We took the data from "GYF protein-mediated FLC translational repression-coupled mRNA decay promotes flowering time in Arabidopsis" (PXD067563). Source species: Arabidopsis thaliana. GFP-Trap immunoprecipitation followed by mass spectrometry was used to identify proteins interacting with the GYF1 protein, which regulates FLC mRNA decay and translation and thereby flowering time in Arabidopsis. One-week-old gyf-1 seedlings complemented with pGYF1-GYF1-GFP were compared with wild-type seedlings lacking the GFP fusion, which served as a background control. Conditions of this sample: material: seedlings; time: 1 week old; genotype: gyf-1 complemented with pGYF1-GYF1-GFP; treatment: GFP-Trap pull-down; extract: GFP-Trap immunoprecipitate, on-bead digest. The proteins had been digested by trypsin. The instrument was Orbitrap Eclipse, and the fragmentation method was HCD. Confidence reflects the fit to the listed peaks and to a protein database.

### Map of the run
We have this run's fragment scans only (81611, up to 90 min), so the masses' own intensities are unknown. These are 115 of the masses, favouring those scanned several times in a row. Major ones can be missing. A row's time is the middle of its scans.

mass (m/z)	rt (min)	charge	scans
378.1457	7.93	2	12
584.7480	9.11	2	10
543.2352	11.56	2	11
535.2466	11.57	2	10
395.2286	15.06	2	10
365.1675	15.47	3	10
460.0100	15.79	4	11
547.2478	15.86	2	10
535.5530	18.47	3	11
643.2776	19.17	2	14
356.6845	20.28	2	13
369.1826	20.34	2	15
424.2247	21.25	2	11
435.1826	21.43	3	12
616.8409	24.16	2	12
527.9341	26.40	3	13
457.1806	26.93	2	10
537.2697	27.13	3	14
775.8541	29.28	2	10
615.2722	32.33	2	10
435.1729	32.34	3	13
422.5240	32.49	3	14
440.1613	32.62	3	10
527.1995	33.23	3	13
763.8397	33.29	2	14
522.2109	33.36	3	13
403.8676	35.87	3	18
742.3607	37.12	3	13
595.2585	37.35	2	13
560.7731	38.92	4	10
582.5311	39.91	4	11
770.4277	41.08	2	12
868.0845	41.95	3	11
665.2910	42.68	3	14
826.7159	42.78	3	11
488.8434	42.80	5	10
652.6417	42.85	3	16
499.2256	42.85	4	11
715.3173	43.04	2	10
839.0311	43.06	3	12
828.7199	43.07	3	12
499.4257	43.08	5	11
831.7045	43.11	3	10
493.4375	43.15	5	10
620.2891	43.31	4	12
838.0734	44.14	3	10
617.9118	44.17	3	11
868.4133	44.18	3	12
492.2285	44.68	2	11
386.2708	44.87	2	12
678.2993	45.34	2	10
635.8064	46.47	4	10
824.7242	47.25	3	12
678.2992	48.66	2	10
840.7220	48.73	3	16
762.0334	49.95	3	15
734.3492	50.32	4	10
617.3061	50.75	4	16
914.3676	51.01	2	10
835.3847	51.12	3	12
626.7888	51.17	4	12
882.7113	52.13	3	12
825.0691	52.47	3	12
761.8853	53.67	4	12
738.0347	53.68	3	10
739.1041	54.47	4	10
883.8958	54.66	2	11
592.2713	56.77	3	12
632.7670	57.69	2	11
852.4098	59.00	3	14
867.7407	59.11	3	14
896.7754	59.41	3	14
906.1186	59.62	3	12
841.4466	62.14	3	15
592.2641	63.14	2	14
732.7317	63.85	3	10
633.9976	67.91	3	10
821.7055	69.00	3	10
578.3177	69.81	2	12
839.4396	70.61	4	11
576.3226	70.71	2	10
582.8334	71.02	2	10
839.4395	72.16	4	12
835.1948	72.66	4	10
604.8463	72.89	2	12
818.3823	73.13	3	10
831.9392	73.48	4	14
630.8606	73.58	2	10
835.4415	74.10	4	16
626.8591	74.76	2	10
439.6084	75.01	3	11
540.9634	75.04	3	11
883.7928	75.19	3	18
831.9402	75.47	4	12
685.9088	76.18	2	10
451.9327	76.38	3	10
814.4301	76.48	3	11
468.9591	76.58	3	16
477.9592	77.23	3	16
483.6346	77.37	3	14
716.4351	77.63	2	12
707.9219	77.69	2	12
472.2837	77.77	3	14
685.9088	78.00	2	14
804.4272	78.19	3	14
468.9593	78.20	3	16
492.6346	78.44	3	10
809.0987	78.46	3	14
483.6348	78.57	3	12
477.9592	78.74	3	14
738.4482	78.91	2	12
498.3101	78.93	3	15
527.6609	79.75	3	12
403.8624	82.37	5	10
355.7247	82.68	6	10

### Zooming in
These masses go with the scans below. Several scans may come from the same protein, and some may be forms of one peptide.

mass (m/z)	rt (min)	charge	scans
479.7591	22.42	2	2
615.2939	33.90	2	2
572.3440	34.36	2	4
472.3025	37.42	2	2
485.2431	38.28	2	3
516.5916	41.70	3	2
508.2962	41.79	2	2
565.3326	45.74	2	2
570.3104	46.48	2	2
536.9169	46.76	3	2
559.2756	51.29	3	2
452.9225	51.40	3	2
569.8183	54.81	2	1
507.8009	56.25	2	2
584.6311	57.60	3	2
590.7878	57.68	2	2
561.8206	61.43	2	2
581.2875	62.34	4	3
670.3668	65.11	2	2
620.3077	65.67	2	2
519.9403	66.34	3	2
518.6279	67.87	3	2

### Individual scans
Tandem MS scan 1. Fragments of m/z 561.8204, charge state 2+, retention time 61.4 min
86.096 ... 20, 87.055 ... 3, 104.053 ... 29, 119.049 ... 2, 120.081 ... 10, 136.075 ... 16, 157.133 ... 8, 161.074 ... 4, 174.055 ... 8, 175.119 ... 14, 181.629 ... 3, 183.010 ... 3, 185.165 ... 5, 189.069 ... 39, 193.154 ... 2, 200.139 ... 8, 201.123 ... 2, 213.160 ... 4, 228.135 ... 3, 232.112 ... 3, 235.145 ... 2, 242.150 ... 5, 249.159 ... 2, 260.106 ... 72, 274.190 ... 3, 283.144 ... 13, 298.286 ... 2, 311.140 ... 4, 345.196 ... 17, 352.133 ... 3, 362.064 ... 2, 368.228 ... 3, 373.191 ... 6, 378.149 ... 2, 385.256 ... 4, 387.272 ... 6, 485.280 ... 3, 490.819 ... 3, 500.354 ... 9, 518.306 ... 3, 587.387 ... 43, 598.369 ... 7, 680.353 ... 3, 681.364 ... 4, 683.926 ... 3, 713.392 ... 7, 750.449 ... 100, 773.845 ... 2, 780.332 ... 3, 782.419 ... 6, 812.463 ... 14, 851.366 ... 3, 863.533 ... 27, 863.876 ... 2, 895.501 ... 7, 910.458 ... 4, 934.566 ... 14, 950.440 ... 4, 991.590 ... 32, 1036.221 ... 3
Fragment annotation:
m/z 750.449: y6
m/z 260.106: b3
m/z 587.387: y5
m/z 189.069: b2
m/z 991.590: y9
m/z 104.053: imm M
m/z 863.533: y7
m/z 86.096: imm L/I
m/z 345.196: a4
m/z 136.075: imm Y
m/z 934.566: y8
m/z 175.119: y1
m/z 500.354: y4
m/z 387.272: y3
m/z 373.191: b4
m/z 242.150: internal GAI
m/z 185.165: internal IV-28
m/z 213.160: internal IV
m/z 161.074: a2
m/z 232.112: a3
m/z 274.190: y2
m/z 201.123: internal SL
Peptide: MGAIYSLIVR [0.99]

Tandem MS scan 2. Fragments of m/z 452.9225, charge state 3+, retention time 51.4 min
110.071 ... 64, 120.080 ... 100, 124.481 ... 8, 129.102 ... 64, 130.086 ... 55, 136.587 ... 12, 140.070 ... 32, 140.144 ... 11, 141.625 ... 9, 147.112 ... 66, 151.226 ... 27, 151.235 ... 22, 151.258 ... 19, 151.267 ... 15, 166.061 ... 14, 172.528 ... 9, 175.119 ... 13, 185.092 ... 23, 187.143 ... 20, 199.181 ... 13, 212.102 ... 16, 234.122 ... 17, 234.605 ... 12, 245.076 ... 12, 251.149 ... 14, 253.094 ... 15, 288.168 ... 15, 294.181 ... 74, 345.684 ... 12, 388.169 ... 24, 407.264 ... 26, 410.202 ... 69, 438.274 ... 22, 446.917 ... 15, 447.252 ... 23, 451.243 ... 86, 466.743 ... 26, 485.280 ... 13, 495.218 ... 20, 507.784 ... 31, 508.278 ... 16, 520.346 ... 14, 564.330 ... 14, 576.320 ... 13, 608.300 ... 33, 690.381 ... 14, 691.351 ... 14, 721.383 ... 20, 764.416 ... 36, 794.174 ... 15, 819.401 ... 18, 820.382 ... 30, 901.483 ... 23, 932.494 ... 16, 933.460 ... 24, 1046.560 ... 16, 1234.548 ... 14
Fragment annotation:
m/z 120.080: imm F
m/z 451.243: y7(2+)
m/z 294.181: y2
m/z 410.202: b7-18(2+)
m/z 147.112: y1
m/z 129.102: y1-18
m/z 110.071: imm H
m/z 130.086: y1-17
m/z 764.416: y6
m/z 507.784: y8(2+)
m/z 820.382: b7-17
m/z 407.264: y3
m/z 466.743: b8-18(2+)
m/z 933.460: b8-17
m/z 901.483: y7
m/z 447.252: p-17(3+)
m/z 438.274: b4-18
m/z 495.218: internal IHDE
m/z 819.401: b7-18
m/z 212.102: b2-18
m/z 932.494: b8-18
m/z 1046.560: b9-17
m/z 288.168: b5-18(2+)
m/z 446.917: p-18(3+)
m/z 253.094: internal HD
m/z 520.346: y4
m/z 691.351: b6-17
m/z 564.330: y9(2+)
m/z 251.149: internal IH
m/z 576.320: b5-17
m/z 345.684: b6-18(2+)
m/z 245.076: internal DE
Peptide: QTLIHDELLFK [0.99]

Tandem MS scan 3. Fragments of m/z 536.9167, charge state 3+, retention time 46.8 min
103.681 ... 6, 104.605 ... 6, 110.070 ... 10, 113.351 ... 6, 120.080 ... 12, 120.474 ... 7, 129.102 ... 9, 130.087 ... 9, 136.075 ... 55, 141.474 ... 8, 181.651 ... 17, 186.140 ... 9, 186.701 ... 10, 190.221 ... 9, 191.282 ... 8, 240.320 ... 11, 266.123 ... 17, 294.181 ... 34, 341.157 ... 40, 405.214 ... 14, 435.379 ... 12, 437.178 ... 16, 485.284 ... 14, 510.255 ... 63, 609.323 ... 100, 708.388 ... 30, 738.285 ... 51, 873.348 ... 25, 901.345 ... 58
Fragment annotation:
m/z 609.323: y5
m/z 510.255: y4
m/z 901.345: b8
m/z 136.075: imm Y
m/z 738.285: b7
m/z 294.181: y2
m/z 708.388: y6
m/z 873.348: a8
m/z 266.123: b3
m/z 405.214: y3-18
m/z 120.080: imm F
m/z 110.070: imm H
m/z 130.087: y1-17
m/z 129.102: y1-18
Peptide: AGHPMEDYVVSEFK [0.90]

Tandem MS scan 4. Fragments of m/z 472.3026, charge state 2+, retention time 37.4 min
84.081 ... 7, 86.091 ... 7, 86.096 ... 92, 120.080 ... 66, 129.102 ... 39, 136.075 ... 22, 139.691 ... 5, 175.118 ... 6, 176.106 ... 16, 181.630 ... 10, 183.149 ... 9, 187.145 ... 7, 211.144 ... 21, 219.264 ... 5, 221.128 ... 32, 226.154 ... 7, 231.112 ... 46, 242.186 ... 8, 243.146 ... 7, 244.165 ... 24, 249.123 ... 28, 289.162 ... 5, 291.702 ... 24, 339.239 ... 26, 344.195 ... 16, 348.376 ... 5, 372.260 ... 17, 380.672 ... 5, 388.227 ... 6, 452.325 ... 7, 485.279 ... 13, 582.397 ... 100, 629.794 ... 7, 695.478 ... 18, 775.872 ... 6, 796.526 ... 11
Fragment annotation:
m/z 582.397: y5
m/z 86.096: imm L/I
m/z 120.080: imm F
m/z 231.112: b2-18
m/z 129.102: y1-18
m/z 221.128: a2
m/z 249.123: b2
m/z 339.239: internal PIK
m/z 244.165: y2
m/z 291.702: y5(2+)
m/z 211.144: internal IP
m/z 695.478: y6
m/z 372.260: y3
m/z 344.195: b3-18
m/z 796.526: y7
m/z 183.149: internal IP-28
m/z 242.186: internal IK
m/z 452.325: internal IPIK
m/z 226.154: y2-18
m/z 84.081: imm K-17
Peptide: FTIPIKPK [0.99]

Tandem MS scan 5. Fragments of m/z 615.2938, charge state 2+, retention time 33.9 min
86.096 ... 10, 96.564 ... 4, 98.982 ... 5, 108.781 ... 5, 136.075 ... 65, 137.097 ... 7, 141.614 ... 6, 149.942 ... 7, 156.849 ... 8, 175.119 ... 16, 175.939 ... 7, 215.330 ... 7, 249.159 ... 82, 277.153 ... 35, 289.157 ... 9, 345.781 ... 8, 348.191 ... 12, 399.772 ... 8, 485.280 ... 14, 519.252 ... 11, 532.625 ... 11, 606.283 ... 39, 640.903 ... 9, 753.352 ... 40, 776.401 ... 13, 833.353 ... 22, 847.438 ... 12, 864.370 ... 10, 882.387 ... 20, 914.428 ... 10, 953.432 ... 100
Fragment annotation:
m/z 953.432: y9
m/z 249.159: a2
m/z 136.075: imm Y
m/z 753.352: y7
m/z 606.283: y6
m/z 277.153: b2
m/z 882.387: y8
m/z 175.119: y1
m/z 348.191: b3
m/z 519.252: y5
m/z 86.096: imm L/I
Peptide: YLAEFSSGAER [0.99]

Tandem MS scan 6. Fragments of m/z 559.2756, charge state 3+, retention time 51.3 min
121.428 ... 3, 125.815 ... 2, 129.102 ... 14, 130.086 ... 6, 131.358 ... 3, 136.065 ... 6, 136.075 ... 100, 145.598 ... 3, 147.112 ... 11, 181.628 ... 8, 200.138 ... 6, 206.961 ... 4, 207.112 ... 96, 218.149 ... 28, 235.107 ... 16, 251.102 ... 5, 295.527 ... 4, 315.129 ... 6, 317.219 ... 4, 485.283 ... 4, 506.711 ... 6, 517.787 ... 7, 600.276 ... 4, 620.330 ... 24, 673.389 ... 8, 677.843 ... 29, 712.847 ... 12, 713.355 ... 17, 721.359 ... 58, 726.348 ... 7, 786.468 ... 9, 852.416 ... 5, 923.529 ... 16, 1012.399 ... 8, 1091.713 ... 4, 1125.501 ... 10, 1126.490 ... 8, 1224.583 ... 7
Fragment annotation:
m/z 136.075: imm Y
m/z 207.112: a2
m/z 721.359: y13(2+)
m/z 677.843: y12(2+)
m/z 218.149: y2
m/z 620.330: y11(2+)
m/z 713.355: y13-17(2+) 13C
m/z 923.529: y8
m/z 235.107: b2
m/z 129.102: y1-18
m/z 712.847: y13-17(2+)
m/z 147.112: y1
m/z 786.468: y7
m/z 673.389: y6
m/z 517.787: y9-17(2+)
m/z 130.086: y1-17
m/z 200.138: y2-18
m/z 251.102: internal YS
m/z 317.219: y3
Peptide: AYSN[+0.9840]GMQHLENLVAK [0.90]

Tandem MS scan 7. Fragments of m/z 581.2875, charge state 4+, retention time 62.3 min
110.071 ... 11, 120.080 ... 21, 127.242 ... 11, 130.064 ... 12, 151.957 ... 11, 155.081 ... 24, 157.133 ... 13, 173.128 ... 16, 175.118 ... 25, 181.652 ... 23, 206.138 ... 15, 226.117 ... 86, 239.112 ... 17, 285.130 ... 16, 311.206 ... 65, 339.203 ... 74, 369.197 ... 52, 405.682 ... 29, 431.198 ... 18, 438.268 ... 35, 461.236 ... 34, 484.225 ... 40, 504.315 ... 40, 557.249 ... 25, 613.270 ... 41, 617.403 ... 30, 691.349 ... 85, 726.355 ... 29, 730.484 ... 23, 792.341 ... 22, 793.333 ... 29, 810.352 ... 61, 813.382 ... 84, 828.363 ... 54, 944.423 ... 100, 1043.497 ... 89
Fragment annotation:
m/z 944.423: y8
m/z 1043.497: y9
m/z 226.117: internal PGA
m/z 691.349: y13(2+)
m/z 813.382: y7
m/z 339.203: internal IPGA
m/z 810.352: b8-18
m/z 828.363: b8
m/z 369.197: y3
m/z 613.270: y5
m/z 484.225: y4
m/z 438.268: internal PGAIV
m/z 461.236: y13(3+)
m/z 405.682: b8-18(2+)
m/z 726.355: y6
m/z 557.249: b5
m/z 175.118: y1
m/z 155.081: internal GP
m/z 120.080: imm F
m/z 285.130: b2
m/z 110.071: imm H
Peptide: FHNTGPSSIPGAIVMSIEDGHR [0.99]

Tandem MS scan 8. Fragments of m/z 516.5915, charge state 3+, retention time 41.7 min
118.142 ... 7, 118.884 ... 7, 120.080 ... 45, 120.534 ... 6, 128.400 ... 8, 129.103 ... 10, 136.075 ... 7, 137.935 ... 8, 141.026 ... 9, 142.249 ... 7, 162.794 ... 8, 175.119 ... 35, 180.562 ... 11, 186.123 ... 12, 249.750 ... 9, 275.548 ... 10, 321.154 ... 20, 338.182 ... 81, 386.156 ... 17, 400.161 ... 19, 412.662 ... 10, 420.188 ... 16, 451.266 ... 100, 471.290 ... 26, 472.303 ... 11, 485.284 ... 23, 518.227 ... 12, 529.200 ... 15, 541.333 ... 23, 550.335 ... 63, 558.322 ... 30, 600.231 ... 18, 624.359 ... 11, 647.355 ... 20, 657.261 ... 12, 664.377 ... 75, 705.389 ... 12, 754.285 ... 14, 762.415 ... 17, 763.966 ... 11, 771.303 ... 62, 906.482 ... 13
Fragment annotation:
m/z 451.266: y3
m/z 338.182: y2
m/z 664.377: y5
m/z 550.335: y4
m/z 771.303: b7
m/z 120.080: imm F
m/z 175.119: y1
m/z 647.355: y5-17
m/z 321.154: y2-17
m/z 400.161: b3
m/z 386.156: b7(2+)
m/z 529.200: b4
m/z 754.285: b7-17
m/z 657.261: b6
m/z 136.075: imm Y
Peptide: FDHEAGNLNVLYR [0.99]

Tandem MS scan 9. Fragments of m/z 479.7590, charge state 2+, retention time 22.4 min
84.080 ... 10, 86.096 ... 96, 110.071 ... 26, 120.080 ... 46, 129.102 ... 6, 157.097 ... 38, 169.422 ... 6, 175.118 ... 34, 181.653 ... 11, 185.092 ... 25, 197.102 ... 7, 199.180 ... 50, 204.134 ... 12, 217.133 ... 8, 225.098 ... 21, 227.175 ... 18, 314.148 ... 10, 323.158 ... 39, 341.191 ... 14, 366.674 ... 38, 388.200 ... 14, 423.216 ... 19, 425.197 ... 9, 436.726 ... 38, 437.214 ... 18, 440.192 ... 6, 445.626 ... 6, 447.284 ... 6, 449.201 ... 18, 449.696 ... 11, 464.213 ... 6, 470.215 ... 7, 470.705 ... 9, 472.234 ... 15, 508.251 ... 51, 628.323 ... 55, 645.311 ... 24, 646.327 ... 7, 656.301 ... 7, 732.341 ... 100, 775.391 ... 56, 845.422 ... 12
Fragment annotation:
m/z 732.341: y6
m/z 86.096: imm L/I
m/z 508.251: y4
m/z 199.180: a2
m/z 120.080: imm F
m/z 323.158: y5(2+)
m/z 366.674: y6(2+)
m/z 175.118: y1
m/z 110.071: imm H
m/z 645.311: y5
m/z 225.098: internal SH
m/z 423.216: y7(2+)
m/z 227.175: b2
m/z 437.214: y3
m/z 845.422: y7
m/z 217.133: b4-18(2+)
m/z 197.102: internal SH-28
Peptide: ILSHAFDR [0.99]

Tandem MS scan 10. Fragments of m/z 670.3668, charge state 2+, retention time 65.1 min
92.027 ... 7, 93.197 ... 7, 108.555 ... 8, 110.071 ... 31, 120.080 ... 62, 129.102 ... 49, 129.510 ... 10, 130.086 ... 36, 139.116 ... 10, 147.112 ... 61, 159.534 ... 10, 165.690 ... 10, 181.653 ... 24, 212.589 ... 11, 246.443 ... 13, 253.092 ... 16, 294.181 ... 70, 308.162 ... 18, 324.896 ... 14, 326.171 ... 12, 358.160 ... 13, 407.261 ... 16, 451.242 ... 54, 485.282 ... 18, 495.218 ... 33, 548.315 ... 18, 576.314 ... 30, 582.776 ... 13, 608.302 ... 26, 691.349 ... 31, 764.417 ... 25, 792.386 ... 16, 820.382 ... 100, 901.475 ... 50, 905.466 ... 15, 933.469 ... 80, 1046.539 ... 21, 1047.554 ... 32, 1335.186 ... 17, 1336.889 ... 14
Relative to scan 2, this peptide measures about 17.03 Da lighter. Recurring here: that scan's y1, y2, y3, y6, y7 and y7(2+).
Fragment annotation:
m/z 820.382: b7
m/z 933.469: b8
m/z 294.181: y2
m/z 120.080: imm F
m/z 147.112: y1
m/z 451.242: y7(2+)
m/z 901.475: y7
m/z 129.102: y1-18
m/z 130.086: y1-17
m/z 495.218: internal IHDE
m/z 691.349: b6
m/z 110.071: imm H
m/z 576.314: b5
m/z 764.417: y6
m/z 1046.539: b9
m/z 548.315: a5
m/z 308.162: b3-18
m/z 253.092: internal HD
m/z 792.386: a7
m/z 407.261: y3
m/z 905.466: a8
m/z 358.160: internal DEL
m/z 326.171: b3
Peptide: [-17.0265]-QTLIHDELLFK [0.99]

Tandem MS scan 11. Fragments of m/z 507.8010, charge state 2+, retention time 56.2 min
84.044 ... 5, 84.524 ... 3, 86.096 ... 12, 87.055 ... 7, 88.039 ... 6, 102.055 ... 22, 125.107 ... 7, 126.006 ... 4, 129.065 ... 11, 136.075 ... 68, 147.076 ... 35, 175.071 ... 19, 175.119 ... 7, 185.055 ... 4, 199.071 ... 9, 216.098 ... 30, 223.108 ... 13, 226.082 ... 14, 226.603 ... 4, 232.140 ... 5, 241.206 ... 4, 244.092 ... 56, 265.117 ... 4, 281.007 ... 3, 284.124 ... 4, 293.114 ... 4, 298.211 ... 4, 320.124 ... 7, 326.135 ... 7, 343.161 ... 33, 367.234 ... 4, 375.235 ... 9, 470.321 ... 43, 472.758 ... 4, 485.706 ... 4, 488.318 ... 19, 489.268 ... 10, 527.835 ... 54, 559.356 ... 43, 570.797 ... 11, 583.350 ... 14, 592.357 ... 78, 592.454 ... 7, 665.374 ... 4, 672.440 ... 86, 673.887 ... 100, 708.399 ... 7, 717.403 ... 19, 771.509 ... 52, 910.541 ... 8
Fragment annotation:
m/z 672.440: y6
m/z 244.092: b2
m/z 771.509: y7
m/z 559.356: y5
m/z 343.161: b3
m/z 216.098: a2
m/z 102.055: imm E
m/z 488.318: y4
m/z 226.082: b2-18
m/z 86.096: imm L/I
m/z 375.235: y3
m/z 87.055: a1
m/z 175.119: y1
m/z 326.135: b3-17
m/z 84.044: imm E-18
m/z 298.211: internal LAL
Peptide: NEVLALLSR [0.99]

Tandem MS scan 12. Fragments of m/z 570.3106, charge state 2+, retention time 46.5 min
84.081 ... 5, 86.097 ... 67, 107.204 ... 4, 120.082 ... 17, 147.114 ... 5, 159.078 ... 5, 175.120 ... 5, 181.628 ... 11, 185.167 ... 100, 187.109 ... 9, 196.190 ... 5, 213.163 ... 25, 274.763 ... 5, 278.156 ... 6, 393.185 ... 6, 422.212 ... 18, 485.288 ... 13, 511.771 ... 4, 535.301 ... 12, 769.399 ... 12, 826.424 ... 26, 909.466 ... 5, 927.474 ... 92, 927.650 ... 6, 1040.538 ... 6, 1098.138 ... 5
Fragment annotation:
m/z 185.167: a2
m/z 927.474: y9
m/z 86.097: imm L/I
m/z 826.424: y8
m/z 213.163: b2
m/z 422.212: y4
m/z 120.082: imm F
m/z 769.399: y7
m/z 535.301: y5
m/z 278.156: y2
m/z 159.078: internal TG
m/z 84.081: imm K-17
m/z 909.466: y9-18
m/z 147.114: y1
m/z 511.771: y10-18(2+)
Peptide: VITGSFIGSMK [0.99]

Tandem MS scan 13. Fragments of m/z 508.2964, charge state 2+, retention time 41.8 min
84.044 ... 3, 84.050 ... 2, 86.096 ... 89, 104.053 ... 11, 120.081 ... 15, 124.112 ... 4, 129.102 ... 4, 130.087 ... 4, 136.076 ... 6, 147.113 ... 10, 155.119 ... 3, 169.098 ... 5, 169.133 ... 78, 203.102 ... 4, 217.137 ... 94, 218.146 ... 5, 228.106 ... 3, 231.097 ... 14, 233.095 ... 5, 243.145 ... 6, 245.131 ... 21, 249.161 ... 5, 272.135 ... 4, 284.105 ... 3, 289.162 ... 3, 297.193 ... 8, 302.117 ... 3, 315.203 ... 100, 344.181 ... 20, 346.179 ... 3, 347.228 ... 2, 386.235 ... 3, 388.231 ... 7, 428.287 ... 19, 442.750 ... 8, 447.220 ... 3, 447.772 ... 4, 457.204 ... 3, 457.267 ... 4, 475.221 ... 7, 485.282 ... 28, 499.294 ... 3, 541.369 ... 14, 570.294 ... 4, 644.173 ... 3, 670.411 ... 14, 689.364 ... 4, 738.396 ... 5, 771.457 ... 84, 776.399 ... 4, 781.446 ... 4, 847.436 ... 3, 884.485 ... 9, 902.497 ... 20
Fragment annotation:
m/z 315.203: y3
m/z 217.137: a2
m/z 86.096: imm L/I
m/z 771.457: y7
m/z 245.131: b2
m/z 344.181: internal TEI
m/z 902.497: y8
m/z 428.287: y4
m/z 231.097: internal TE
m/z 670.411: y6
m/z 541.369: y5
m/z 104.053: imm M
m/z 147.113: y1
m/z 884.485: y8-18
m/z 297.193: y3-18
m/z 442.750: y8-18(2+)
m/z 475.221: b4
m/z 233.095: internal MT
m/z 169.098: internal PA
m/z 218.146: y2
m/z 129.102: y1-18
m/z 457.267: internal TEIL
m/z 203.102: internal TE-28
m/z 570.294: b5-18
m/z 130.087: y1-17
m/z 346.179: b3
m/z 499.294: p-18(2+)
m/z 386.235: y7(2+)
m/z 84.044: imm E-18
Peptide: IMTEILPAK [0.99]

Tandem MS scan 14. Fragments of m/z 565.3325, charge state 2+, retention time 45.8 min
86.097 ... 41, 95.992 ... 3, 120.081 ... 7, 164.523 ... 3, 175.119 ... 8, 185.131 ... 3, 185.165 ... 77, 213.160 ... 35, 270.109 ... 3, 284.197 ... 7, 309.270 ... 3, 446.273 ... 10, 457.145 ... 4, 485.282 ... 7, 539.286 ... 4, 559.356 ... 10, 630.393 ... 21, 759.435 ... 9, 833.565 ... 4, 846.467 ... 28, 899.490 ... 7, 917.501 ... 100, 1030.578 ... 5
Fragment annotation:
m/z 917.501: y9
m/z 185.165: a2
m/z 86.097: imm L/I
m/z 213.160: b2
m/z 846.467: y8
m/z 630.393: y6
m/z 559.356: y5
m/z 446.273: y4
m/z 759.435: y7
m/z 175.119: y1
m/z 899.490: y9-18
m/z 284.197: b3
m/z 1030.578: y10
Peptide: VIASEALSAIR [0.99]

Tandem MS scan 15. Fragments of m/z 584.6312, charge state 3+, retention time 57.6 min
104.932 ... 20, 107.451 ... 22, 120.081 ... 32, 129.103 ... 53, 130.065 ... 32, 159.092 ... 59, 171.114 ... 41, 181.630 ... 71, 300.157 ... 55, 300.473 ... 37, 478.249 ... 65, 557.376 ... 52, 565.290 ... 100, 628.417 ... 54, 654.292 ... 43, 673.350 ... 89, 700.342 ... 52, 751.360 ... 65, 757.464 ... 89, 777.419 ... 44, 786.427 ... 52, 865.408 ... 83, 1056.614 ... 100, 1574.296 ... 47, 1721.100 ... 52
Fragment annotation:
m/z 565.290: y5
m/z 673.350: b6
m/z 865.408: y7
m/z 751.360: y6
m/z 478.249: y4
m/z 159.092: imm W
m/z 129.103: y1-18
m/z 786.427: b7
m/z 654.292: y12-17(2+)
Peptide: KWLGGMLTNWSTTEK [0.90]

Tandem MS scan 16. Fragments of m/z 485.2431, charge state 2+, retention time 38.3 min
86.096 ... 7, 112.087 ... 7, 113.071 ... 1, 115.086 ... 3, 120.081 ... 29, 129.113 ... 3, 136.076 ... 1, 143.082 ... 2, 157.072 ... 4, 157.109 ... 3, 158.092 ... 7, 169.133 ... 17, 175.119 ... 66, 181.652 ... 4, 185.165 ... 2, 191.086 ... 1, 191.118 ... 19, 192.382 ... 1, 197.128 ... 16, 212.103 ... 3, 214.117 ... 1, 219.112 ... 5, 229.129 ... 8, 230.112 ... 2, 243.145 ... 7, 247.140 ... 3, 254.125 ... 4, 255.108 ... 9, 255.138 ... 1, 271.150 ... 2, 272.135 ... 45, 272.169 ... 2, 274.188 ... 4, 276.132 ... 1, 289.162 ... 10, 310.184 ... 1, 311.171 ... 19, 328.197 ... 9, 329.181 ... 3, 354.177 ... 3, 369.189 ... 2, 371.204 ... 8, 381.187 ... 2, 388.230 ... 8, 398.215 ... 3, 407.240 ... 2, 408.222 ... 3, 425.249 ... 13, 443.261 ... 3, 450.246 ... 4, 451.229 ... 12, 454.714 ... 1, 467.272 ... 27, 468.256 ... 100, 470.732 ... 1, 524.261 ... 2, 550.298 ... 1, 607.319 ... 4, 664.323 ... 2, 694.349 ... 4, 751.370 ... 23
Fragment annotation:
m/z 175.119: y1
m/z 120.081: imm F
m/z 751.370: y7
m/z 191.118: a2
m/z 112.087: imm R-17
m/z 158.092: y1-17
m/z 219.112: b2
m/z 607.319: y5
m/z 694.349: y6
m/z 274.188: y2
m/z 129.113: imm R
m/z 157.109: y1-18
m/z 550.298: y4
m/z 276.132: b3
Peptide: AFGSGFEVR [0.99]

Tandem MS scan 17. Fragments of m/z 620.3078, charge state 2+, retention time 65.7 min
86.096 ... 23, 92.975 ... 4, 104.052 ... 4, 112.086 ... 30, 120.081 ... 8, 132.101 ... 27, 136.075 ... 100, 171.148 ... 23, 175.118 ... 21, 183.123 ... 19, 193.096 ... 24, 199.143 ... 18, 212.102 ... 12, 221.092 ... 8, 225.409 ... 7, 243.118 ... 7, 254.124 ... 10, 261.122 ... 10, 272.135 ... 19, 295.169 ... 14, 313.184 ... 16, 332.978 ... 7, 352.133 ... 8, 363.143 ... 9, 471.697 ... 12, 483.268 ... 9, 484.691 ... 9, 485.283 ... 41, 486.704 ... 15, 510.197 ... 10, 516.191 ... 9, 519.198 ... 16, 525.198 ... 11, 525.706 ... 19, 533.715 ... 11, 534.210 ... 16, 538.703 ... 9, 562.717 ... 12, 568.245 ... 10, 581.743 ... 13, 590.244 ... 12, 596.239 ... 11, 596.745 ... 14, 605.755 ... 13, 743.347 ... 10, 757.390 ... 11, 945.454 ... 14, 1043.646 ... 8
Fragment annotation:
m/z 136.075: imm Y
m/z 132.101: y1
m/z 86.096: imm L/I
m/z 171.148: a2
m/z 199.143: b2
m/z 313.184: b3
m/z 295.169: y2
m/z 945.454: b9
m/z 757.390: b7
m/z 743.347: y6
m/z 352.133: internal YMG
m/z 104.052: imm M
Peptide: VVNPSPYMGYL [0.99]

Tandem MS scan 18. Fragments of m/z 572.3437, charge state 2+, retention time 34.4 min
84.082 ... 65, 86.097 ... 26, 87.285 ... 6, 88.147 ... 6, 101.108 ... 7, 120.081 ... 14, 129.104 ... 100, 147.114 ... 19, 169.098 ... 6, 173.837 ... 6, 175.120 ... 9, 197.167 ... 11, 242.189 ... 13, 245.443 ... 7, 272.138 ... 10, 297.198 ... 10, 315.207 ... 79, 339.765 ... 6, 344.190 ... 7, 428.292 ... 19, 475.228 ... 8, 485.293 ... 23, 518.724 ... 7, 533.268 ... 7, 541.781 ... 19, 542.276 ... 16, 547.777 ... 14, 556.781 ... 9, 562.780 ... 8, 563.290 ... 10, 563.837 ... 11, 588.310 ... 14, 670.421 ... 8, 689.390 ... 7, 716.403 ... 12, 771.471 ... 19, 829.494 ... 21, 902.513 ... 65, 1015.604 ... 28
Relative to scan 13, this peptide measures about 128.09 Da heavier. Shared peaks include scan 13's y1, y3, y4, y6, y7 and y8.
Fragment annotation:
m/z 129.104: y1-18
m/z 315.207: y3
m/z 84.082: imm K-17
m/z 902.513: y8
m/z 1015.604: y9
m/z 86.097: imm L/I
m/z 829.494: b7
m/z 771.471: y7
m/z 147.114: y1
m/z 428.292: y4
m/z 242.189: b2
m/z 716.403: b6
m/z 563.837: p-17(2+)
m/z 297.198: y3-18
m/z 670.421: y6
m/z 475.228: internal IMTE
m/z 101.108: a1
m/z 169.098: internal PA
Peptide: KIMTEILPAK [0.99]

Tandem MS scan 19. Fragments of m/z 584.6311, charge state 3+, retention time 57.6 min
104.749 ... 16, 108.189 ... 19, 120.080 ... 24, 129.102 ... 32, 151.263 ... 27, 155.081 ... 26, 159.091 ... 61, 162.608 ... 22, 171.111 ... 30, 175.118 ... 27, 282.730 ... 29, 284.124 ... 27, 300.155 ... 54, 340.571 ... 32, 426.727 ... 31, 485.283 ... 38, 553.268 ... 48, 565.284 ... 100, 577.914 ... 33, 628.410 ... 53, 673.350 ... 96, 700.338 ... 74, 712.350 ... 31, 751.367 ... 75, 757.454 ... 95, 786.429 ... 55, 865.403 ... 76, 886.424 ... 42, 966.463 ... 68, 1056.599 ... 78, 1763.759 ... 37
The same precursor as scan 15 and at about the same time. The peaks in common include scan 15's b6, b7, y5, y6 and y7.
Fragment annotation:
m/z 565.284: y5
m/z 673.350: b6
m/z 865.403: y7
m/z 751.367: y6
m/z 966.463: y8
m/z 159.091: imm W
m/z 786.429: b7
m/z 485.283: b4
m/z 129.102: y1-18
Peptide: KWLGGMLTNWSTTEK [0.90]

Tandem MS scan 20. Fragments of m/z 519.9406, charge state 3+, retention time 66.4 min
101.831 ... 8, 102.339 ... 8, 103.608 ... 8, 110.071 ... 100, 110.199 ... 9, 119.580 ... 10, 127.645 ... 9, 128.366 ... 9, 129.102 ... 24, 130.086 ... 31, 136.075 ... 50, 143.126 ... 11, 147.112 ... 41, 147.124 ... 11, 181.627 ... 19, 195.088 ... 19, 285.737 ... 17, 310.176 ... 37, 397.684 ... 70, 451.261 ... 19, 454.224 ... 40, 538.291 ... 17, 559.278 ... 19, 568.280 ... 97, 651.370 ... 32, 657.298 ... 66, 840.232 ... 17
Fragment annotation:
m/z 110.071: imm H
m/z 568.280: b10(2+)
m/z 397.684: b7(2+)
m/z 657.298: b6
m/z 136.075: imm Y
m/z 147.112: y1
m/z 454.224: b8(2+)
m/z 310.176: y2
m/z 651.370: y5
m/z 130.086: y1-17
m/z 129.102: y1-18
m/z 559.278: b10-18(2+)
m/z 195.088: b2
m/z 451.261: y7(2+)
m/z 538.291: y4
Peptide: HGSFLDHLIDIYK [0.99]

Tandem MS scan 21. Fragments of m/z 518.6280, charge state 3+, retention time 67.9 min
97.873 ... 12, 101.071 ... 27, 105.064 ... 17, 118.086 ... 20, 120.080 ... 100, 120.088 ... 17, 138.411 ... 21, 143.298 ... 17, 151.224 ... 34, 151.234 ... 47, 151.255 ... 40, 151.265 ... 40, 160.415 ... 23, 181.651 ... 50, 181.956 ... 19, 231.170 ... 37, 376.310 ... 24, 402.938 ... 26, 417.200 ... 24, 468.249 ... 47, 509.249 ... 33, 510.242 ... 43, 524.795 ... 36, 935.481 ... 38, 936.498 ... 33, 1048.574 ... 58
Fragment annotation:
m/z 120.080: imm F
m/z 1048.574: b10
m/z 468.249: b9(2+)
m/z 231.170: y2
m/z 524.795: b10(2+)
m/z 101.071: imm Q
m/z 118.086: y1
Peptide: AKEHILAGDIFQIV [0.90]

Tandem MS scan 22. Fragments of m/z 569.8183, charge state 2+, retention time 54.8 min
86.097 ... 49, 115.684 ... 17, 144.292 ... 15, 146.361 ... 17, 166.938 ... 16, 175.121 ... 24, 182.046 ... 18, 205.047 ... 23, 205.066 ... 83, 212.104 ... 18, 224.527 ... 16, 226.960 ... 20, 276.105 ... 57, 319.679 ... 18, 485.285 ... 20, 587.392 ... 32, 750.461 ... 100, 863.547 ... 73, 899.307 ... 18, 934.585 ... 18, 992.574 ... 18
Against scan 1, the neutral mass is about 16.00 Da heavier. Shared peaks include that scan's y1, y5, y6, y7 and y8. Moved by the same mass: that scan's b2 to 205.066, b3 to 276.105.
Fragment annotation:
m/z 750.461: y6
m/z 205.066: b2
m/z 863.547: y7
m/z 276.105: b3
m/z 86.097: imm L/I
m/z 587.392: y5
m/z 175.121: y1
m/z 934.585: y8
m/z 212.104: b3-64
Peptide: M[+15.9949]GAIYSLIVR [0.99]

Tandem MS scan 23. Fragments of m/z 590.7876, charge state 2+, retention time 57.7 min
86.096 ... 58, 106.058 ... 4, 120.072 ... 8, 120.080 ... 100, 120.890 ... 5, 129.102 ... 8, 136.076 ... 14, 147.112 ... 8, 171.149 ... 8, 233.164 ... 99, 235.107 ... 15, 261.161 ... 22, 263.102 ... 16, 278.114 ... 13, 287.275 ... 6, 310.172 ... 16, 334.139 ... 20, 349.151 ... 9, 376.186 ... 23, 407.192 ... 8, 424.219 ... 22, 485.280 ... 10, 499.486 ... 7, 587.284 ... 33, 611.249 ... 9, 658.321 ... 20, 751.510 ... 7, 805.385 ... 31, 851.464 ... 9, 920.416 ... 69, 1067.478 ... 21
Fragment annotation:
m/z 120.080: imm F
m/z 233.164: a2
m/z 920.416: y7
m/z 86.096: imm L/I
m/z 587.284: y4
m/z 805.385: y6
m/z 376.186: b3
m/z 424.219: y3
m/z 261.161: b2
m/z 1067.478: y8
m/z 658.321: y5
m/z 334.139: internal DFA
m/z 263.102: internal FD
m/z 310.172: y2
m/z 235.107: internal AY
m/z 136.076: imm Y
m/z 278.114: internal YN
m/z 349.151: internal AYN
m/z 129.102: y1-18
m/z 407.192: y3-17
m/z 147.112: y1
Peptide: LFDFAYNYK [0.99]

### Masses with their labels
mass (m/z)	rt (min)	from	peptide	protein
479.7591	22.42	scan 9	ILSHAFDR	HSP70-14 (or a close relative)
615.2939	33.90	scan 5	YLAEFSSGAER	GRF10
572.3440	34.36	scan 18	KIMTEILPAK	MSRA3
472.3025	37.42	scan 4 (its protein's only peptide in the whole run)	FTIPIKPK	At2g25510/F13B15.17 (Q9SKJ8) (rests on one peptide)
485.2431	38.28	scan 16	AFGSGFEVR	Serine/threonine-protein phosphatase (A0A7G2EP35)
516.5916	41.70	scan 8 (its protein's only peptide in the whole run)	FDHEAGNLNVLYR	TPK1 (or a close relative) (rests on one peptide)
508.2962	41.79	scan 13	IMTEILPAK	MSRA3
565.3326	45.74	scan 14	VIASEALSAIR	At5g08650
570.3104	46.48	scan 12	VITGSFIGSMK	CAD5
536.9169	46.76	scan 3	AGHPMEDYVVSEFK	PPC3-1.2
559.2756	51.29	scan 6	AYSN[+0.9840]GMQHLENLVAK	ASA1
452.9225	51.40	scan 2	QTLIHDELLFK	Serine/threonine-protein phosphatase (A0A7G2EP35)
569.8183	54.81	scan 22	M[+15.9949]GAIYSLIVR	Serine/threonine-protein phosphatase (A0A7G2EP35)
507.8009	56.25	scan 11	NEVLALLSR	SUS1
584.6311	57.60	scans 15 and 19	KWLGGMLTNWSTTEK	rps2
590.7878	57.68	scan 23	LFDFAYNYK	LACS2
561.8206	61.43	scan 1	MGAIYSLIVR	Serine/threonine-protein phosphatase (A0A7G2EP35)
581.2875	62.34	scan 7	FHNTGPSSIPGAIVMSIEDGHR	PU1
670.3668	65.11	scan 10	[-17.0265]-QTLIHDELLFK	Serine/threonine-protein phosphatase (A0A7G2EP35)
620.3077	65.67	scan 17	VVNPSPYMGYL	ASA1
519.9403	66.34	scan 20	HGSFLDHLIDIYK	Serine/threonine-protein phosphatase (A0A7G2EP35)
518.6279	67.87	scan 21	AKEHILAGDIFQIV	ASA1 (or a close relative)

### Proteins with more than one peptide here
- Scans 1, 2, 10, 16, 20 and 22: 4 peptides of Serine/threonine-protein phosphatase (AT9943_LOCUS11533, A0A7G2EP35). These scans cover residues 450-462, 523-533, 653-662 and 674-682 of its 1150 residues.
- Scans 6, 17 and 21: 3 peptides of Anthranilate synthase alpha subunit 1, chloroplastic (ASA1, P32068). These scans cover residues 260-274, 316-329 and 351-361 of its 595 residues. 1 of the peptides could also come from a close relative.
- Scans 13 and 18: 2 peptides of Peptide methionine sulfoxide reductase A3 (MSRA3, Q9LY14). These scans cover residues 156-165 of its 202 residues.